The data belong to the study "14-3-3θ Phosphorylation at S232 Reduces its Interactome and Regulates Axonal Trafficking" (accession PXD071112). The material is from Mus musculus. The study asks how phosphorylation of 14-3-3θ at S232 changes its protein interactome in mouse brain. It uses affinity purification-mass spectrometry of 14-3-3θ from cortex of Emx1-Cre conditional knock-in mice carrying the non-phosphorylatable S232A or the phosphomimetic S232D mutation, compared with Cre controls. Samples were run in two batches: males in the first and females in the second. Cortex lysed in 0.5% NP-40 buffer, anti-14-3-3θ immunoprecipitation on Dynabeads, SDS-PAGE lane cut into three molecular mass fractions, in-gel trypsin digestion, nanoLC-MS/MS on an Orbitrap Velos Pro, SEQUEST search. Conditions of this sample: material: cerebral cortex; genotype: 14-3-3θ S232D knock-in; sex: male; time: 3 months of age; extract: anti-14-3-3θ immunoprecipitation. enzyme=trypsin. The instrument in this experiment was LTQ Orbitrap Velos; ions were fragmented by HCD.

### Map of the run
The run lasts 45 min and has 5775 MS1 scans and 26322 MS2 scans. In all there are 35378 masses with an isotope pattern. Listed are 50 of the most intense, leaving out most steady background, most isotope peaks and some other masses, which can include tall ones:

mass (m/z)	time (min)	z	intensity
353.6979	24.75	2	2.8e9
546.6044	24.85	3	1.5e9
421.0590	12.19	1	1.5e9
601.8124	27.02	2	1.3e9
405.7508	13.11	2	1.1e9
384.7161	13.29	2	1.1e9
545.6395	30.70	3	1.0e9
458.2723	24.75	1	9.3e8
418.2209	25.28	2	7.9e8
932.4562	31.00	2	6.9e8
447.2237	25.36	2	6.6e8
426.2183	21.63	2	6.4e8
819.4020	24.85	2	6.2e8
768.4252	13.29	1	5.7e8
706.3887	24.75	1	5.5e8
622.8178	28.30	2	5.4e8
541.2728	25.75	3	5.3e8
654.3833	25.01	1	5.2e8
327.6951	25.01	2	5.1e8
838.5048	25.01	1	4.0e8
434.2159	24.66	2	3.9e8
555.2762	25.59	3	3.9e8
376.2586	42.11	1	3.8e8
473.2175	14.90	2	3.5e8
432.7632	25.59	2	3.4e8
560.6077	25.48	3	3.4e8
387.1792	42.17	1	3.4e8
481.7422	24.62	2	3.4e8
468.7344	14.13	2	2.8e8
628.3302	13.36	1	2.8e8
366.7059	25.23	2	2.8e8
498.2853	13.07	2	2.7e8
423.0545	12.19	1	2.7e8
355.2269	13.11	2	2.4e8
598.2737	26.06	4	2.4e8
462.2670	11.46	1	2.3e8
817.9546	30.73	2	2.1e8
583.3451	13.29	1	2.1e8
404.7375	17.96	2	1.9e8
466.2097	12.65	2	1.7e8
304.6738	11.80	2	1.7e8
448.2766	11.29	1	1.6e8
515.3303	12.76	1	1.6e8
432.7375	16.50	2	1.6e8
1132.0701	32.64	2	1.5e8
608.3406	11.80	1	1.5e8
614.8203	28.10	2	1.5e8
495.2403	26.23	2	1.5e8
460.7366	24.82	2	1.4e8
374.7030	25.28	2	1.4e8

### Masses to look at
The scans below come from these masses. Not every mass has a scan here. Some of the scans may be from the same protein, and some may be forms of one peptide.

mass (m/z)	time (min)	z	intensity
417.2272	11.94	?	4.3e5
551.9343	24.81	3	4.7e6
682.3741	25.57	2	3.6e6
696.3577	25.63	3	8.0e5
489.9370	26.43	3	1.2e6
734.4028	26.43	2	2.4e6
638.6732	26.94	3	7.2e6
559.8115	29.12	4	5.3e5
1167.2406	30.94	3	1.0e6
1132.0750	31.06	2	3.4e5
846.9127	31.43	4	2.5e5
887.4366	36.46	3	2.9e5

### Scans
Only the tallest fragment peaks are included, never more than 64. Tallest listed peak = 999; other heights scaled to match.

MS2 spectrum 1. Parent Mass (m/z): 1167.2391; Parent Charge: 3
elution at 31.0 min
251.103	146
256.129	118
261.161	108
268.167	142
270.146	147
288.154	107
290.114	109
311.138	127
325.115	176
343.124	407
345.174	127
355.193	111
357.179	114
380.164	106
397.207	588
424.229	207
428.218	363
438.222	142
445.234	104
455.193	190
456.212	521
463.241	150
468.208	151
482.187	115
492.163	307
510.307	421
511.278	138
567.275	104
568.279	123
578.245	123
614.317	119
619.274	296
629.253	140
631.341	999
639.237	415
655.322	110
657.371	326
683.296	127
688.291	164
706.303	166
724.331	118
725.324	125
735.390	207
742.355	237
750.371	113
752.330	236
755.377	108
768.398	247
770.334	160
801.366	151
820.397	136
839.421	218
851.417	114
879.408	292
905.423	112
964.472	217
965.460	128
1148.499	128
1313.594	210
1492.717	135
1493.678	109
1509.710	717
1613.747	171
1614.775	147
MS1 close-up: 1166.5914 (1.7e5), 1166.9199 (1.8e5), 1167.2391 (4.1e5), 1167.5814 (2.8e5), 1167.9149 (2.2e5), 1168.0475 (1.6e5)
What each peak is: no ion series assigned
Interpretation: unknown

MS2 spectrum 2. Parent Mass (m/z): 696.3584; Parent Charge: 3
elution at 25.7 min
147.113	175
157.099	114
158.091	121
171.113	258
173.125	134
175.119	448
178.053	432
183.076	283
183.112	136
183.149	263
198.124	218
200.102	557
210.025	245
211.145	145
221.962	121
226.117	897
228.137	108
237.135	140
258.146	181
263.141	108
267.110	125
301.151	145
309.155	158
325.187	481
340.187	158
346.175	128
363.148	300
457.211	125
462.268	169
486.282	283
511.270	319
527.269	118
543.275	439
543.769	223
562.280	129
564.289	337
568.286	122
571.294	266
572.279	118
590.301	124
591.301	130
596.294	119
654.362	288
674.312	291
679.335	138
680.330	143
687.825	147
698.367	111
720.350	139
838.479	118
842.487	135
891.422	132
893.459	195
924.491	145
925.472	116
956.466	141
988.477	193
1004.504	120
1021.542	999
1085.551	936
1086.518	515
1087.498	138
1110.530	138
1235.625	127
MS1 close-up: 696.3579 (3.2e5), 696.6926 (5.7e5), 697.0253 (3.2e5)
What each peak is: {"y1 +K": 147.113, "y7": 891.422, "y8 +P": 988.477, "y9 +P": 1085.551, "y9^2+": 543.275, "b2 +AQ": 200.102, "b3 +T": 301.151, "y8-CH4SO": 924.491, "y9-CH4SO": 1021.542, "y10-NH3^2+": 591.301, "b2-NH3": 183.076}
Interpretation: AQTPQVYTIPPPREQM[Oxidation]SK
Confidence: 0.40
Also possible: something else [0.60]
From: Ig gamma-3 chain C region (P03987), if the peptide is right

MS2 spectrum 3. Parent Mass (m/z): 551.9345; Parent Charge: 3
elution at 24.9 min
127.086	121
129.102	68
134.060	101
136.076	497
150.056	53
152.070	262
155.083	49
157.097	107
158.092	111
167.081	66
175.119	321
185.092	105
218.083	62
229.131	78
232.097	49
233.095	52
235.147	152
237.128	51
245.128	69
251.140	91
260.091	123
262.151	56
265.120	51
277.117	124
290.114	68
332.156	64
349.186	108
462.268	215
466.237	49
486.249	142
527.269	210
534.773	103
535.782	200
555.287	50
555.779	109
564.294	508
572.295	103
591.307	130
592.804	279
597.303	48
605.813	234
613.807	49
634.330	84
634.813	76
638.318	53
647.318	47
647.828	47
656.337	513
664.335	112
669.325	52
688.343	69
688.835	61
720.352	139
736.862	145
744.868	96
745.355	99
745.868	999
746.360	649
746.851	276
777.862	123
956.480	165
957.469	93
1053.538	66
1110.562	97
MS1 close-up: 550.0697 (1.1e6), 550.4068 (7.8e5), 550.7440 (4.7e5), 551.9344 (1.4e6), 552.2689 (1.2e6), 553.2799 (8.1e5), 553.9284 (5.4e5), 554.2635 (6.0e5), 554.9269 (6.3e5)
What each peak is: no ion series assigned
Interpretation: unassigned

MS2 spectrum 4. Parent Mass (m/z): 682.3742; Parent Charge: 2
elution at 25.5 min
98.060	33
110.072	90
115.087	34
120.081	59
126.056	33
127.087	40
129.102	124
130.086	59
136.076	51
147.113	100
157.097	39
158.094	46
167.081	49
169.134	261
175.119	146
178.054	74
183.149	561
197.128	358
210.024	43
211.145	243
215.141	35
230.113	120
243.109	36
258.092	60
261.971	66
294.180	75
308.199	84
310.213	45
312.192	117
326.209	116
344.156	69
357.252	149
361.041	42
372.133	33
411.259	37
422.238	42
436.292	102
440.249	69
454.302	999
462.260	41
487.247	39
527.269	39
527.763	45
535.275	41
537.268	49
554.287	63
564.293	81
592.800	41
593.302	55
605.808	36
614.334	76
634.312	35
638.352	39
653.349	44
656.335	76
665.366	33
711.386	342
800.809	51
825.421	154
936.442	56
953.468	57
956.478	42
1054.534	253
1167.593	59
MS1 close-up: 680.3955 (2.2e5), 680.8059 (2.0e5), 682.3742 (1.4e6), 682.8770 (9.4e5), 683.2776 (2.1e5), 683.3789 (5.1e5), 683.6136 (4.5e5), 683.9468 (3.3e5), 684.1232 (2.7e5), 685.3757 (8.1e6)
What each peak is: {"y1 +K": 147.113, "y3 +PL": 357.252, "y4 +P": 454.302, "y5 +C[Carbamidomethyl]": 614.334, "y6 +P": 711.386, "y7 +N": 825.421, "y9 +TQ": 1054.534, "b2 +VP": 197.128, "b3 +I": 310.213, "b4 +T": 411.259, "y1-H2O": 129.102, "y1-NH3": 130.086, "y4-H2O": 436.292, "a2": 169.134, "int PI-CO": 183.149, "int PI": 211.145, "int IT": 215.141, "int TQ": 230.113, "int QN": 243.109, "int PC[Carbamidomethyl]": 258.092, "int PIT-H2O": 294.180, "int PPL": 308.199, "int PIT": 312.192, "int TQN": 344.156, "int NPC[Carbamidomethyl]": 372.133, "int PITQ": 440.249}
Interpretation: VPITQNPC[Carbamidomethyl]PPLK
Confidence: 0.99
From: MAb 44B1 heavy chain (HC, A0A0E4B366)

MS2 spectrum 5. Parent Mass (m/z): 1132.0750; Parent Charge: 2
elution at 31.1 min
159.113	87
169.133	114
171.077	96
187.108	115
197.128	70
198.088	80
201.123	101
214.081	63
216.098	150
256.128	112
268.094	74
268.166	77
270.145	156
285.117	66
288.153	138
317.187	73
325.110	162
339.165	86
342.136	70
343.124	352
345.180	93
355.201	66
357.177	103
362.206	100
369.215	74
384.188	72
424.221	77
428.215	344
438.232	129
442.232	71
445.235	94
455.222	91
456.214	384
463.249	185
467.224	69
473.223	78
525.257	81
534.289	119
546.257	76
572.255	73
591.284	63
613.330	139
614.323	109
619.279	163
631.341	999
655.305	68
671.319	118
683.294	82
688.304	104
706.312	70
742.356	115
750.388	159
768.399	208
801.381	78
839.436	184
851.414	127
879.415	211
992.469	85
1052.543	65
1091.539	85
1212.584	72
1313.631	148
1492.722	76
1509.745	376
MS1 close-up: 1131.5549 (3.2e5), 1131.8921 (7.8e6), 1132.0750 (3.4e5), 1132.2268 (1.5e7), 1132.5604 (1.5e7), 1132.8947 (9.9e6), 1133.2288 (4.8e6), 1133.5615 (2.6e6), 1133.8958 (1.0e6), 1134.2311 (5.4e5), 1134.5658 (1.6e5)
What each peak is: {"y3 +YQK": 438.232, "y4 +S": 525.257, "b3 +SPA": 256.128, "b11": 1052.543, "y13-NH3^2+": 768.399, "b10-NH3": 879.415}
Interpretation: SPAASQAPVSRVSLQEESYQK picked at isotope +1
Confidence: 0.35
Also possible: WIGWINTHSGVPKYAEEFK picked at isotope +1 [0.10]; something else [0.55]
The evidence is split between these peptides.
From: Phosphodiesterase (Pde4b, B1AWC9), if the peptide is right

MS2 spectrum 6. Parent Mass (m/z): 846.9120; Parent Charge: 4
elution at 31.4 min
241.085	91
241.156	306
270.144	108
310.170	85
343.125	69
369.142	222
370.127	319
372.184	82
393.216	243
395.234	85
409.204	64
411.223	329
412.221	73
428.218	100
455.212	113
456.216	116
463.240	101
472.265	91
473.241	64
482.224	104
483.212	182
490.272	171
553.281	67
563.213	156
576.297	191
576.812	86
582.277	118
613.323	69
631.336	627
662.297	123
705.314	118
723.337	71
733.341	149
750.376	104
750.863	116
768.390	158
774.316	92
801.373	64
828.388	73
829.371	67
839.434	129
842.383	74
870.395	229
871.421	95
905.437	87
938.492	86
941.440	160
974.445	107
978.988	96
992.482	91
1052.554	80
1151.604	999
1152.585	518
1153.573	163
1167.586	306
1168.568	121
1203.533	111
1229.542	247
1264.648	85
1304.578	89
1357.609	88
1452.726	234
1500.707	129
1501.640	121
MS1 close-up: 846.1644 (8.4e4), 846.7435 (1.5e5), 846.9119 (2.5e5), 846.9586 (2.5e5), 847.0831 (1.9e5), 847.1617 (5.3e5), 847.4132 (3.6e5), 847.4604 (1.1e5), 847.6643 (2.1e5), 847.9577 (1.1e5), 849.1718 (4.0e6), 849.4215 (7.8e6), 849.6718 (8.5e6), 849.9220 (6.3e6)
What each peak is: {"y6": 631.336, "y7 +H": 768.390, "y8 +A": 839.434, "y9 +V": 938.492, "y10 +N": 1052.554, "y11 +C[Trioxidation]": 1203.533, "y12 +T": 1304.578, "y14 +PV": 1500.707, "y14^2+": 750.863, "b5": 473.241, "b7 +YS": 723.337, "y6-H2O": 613.323, "y7-H2O": 750.376, "y8-H2O^2+": 411.223, "b4-NH3": 343.125, "b5-NH3": 456.216, "b7-H2O": 705.314, "b9-H2O": 905.437, "b10-H2O": 992.482, "int PAT": 270.144, "int SQPV": 412.221, "int PVTC[Trioxidation]N": 563.213}
Interpretation: QSSGLYSLSSVVSVTSSSQPVTC[Trioxidation]NVAHPATNTK
Confidence: 0.40
Also possible: something else [0.60]

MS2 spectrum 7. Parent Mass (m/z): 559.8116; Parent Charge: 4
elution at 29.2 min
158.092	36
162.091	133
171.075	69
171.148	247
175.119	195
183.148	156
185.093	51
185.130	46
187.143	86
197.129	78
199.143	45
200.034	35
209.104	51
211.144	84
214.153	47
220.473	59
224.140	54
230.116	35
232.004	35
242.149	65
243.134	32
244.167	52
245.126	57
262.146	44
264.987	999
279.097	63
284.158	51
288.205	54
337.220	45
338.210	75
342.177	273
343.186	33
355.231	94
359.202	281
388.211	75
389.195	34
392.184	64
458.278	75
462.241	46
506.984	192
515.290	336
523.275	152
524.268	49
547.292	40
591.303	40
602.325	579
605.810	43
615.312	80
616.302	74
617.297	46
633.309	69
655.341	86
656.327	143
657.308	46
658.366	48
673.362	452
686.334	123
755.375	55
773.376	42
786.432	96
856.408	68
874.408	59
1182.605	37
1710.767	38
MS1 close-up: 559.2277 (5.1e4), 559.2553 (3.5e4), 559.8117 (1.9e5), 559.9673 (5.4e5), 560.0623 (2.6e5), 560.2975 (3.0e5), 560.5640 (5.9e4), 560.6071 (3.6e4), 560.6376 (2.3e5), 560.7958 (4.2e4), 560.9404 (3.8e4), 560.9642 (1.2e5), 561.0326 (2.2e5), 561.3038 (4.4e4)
What each peak is: {"y1 +R": 175.119, "y2 +S": 262.146, "y3 +P": 359.202, "y4 +V": 458.278, "y5 +G": 515.290, "y6 +S": 602.325, "y7 +A": 673.362, "y8 +L": 786.432, "y1-NH3": 158.092, "y2-NH3": 245.126, "y3-NH3": 342.177, "y7-H2O": 655.341, "y7-NH3": 656.327, "int VPS": 284.158}
Interpretation: SGTSPKLLIYSTSNLASGVPSR picked at isotope +1
Confidence: 0.85
Also possible: something else [0.15]
From: Immunoglobulin kappa variable 4-80 (Igkv4-80, A0A075B5L7)

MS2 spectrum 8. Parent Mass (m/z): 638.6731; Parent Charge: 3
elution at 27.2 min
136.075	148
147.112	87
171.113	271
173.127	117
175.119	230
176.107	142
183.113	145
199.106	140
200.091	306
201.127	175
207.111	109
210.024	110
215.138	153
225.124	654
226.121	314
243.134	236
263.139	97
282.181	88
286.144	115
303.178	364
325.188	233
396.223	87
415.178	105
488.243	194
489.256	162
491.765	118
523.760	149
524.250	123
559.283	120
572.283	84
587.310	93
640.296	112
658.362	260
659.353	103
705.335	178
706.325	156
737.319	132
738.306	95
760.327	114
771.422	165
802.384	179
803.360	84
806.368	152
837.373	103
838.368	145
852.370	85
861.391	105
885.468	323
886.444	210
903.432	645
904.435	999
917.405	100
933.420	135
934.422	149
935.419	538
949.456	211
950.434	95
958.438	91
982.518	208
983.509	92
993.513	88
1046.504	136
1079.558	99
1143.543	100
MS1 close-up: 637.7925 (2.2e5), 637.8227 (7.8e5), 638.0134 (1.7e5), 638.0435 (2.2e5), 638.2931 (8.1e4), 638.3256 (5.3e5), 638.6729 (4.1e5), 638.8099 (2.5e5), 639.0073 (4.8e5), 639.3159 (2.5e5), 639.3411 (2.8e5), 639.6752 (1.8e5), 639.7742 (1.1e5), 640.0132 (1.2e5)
What each peak is: {"y1 +K": 147.112, "y8": 949.456, "y9 +P": 1046.504, "y9^2+": 523.760, "y10 +P": 1143.543, "y10^2+": 572.283, "b4": 396.223, "b5 +Y": 559.283, "b6 +V": 658.362, "b7 +L": 771.422, "y9-CH4SO": 982.518, "y10-CH4SO": 1079.558, "imm. Y": 136.075}
Interpretation: APQVYVLPPPAEEM[Oxidation]TKK
Confidence: 0.40
Also possible: something else [0.60]
From: MAb 44B1 heavy chain (HC, A0A0E4B366), if the peptide is right

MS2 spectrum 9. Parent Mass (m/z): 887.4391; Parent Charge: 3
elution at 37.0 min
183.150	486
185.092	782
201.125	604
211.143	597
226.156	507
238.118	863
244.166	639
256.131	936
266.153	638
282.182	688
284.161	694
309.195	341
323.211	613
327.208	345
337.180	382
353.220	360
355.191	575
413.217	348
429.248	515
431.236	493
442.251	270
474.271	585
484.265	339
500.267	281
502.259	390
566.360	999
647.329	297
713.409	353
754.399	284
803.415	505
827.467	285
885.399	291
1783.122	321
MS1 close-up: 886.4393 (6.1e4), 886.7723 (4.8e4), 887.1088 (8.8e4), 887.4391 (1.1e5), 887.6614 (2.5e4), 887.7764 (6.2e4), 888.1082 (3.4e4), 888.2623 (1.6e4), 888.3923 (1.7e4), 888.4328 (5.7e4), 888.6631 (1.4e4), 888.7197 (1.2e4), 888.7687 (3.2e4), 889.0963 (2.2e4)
What each peak is: {"y3^2+ +RRR": 244.166, "b2 +VT": 201.125, "b5-H2O": 502.259}
Interpretation: VTGVYELSLC[Carbamidomethyl]HVADAGSPGMQ[Deamidated]RRR
Confidence: 0.40
Also possible: something else [0.60]
From: Kinesin-like protein KIF1A (Kif1a, P33173), if the peptide is right

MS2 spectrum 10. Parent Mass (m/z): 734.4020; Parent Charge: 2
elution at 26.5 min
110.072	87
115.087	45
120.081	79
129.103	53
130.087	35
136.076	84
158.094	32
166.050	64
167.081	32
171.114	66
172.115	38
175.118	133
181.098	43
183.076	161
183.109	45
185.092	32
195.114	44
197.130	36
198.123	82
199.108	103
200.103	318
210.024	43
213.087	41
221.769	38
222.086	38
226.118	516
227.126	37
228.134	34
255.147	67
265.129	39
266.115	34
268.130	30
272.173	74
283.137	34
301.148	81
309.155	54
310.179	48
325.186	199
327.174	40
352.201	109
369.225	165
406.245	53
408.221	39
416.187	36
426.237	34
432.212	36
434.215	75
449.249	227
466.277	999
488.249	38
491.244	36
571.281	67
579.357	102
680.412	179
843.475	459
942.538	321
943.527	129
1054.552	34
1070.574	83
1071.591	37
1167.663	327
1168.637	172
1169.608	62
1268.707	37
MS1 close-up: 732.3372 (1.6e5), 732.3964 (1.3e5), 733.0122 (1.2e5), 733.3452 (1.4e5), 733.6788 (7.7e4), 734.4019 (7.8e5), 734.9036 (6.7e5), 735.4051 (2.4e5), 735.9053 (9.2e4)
What each peak is: {"y1 +R": 175.118, "y2 +P": 272.173, "y3 +P": 369.225, "y4 +P": 466.277, "y5 +I": 579.357, "y6 +T": 680.412, "y7 +Y": 843.475, "y8 +V": 942.538, "y10 +PQ": 1167.663, "y11 +T": 1268.707, "b2 +AQ": 200.103, "b3 +T": 301.148, "y1-NH3": 158.094, "y2-NH3": 255.147, "y3-NH3": 352.201, "y4-NH3": 449.249, "b2-NH3": 183.076, "b3-H2O": 283.137, "int TP-CO": 171.114, "int TP-H2O": 181.098, "int PP": 195.114, "int PQ-CO": 198.123, "int TP": 199.108, "int PQ": 226.118, "int QV": 228.134, "int PQV": 325.186, "int TPQV": 426.237, "int PQVY": 488.249, "imm. Y": 136.076}
Interpretation: AQTPQVYTIPPPR
Confidence: 0.99
From: Ig gamma-3 chain C region (P03987)

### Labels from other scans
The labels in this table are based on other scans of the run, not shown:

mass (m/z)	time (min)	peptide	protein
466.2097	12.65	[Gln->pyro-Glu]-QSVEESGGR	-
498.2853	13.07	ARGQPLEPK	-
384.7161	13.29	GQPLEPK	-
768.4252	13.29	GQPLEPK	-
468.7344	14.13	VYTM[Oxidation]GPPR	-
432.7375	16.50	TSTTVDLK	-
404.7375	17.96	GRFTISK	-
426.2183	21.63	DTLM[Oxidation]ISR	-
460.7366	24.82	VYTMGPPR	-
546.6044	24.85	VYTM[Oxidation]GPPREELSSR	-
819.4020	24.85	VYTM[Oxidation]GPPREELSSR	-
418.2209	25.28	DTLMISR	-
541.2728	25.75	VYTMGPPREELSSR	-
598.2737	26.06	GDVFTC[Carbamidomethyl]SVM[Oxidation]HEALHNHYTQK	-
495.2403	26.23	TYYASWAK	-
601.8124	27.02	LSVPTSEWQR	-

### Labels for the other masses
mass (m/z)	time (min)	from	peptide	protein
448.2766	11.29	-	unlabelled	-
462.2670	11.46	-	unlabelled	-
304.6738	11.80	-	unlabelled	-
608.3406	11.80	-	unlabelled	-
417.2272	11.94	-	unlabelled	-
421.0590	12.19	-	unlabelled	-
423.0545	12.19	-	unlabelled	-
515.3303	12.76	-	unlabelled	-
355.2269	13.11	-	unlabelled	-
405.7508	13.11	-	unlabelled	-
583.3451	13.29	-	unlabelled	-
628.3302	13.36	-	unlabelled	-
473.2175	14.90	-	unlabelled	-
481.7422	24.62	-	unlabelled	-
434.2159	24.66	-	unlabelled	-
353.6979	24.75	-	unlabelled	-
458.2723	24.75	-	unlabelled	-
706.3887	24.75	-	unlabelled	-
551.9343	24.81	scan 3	unlabelled	-
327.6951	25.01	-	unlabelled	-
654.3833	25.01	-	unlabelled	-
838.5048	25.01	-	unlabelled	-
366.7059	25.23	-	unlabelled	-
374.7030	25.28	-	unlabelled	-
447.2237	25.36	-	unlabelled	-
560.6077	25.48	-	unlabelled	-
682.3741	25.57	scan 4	VPITQNPC[Carbamidomethyl]PPLK	MAb 44B1 heavy chain (A0A0E4B366)
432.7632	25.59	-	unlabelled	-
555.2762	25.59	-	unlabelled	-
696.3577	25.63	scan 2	AQTPQVYTIPPPREQM[Oxidation]SK (only a guess)	Ig gamma-3 chain C region (P03987), if the peptide is right
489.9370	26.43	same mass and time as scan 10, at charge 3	AQTPQVYTIPPPR	Ig gamma-3 chain C region (P03987)
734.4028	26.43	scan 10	AQTPQVYTIPPPR	Ig gamma-3 chain C region (P03987)
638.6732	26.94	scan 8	APQVYVLPPPAEEM[Oxidation]TKK (only a guess)	MAb 44B1 heavy chain (A0A0E4B366), if the peptide is right
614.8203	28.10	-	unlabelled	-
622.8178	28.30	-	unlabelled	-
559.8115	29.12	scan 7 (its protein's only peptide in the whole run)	SGTSPKLLIYSTSNLASGVPSR picked at isotope +1	Igkv4-80 (rests on one peptide)
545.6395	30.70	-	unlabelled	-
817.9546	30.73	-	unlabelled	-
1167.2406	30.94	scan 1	unlabelled	-
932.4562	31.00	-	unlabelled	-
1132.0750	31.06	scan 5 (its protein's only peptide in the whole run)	SPAASQAPVSRVSLQEESYQK picked at isotope +1 (only a guess)	Pde4b, if the peptide is right (rests on one peptide)
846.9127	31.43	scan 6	QSSGLYSLSSVVSVTSSSQPVTC[Trioxidation]NVAHPATNTK (only a guess)	-
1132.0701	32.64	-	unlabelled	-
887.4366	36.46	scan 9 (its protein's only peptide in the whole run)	VTGVYELSLC[Carbamidomethyl]HVADAGSPGMQ[Deamidated]RRR (only a guess)	Kif1a, if the peptide is right (rests on one peptide)
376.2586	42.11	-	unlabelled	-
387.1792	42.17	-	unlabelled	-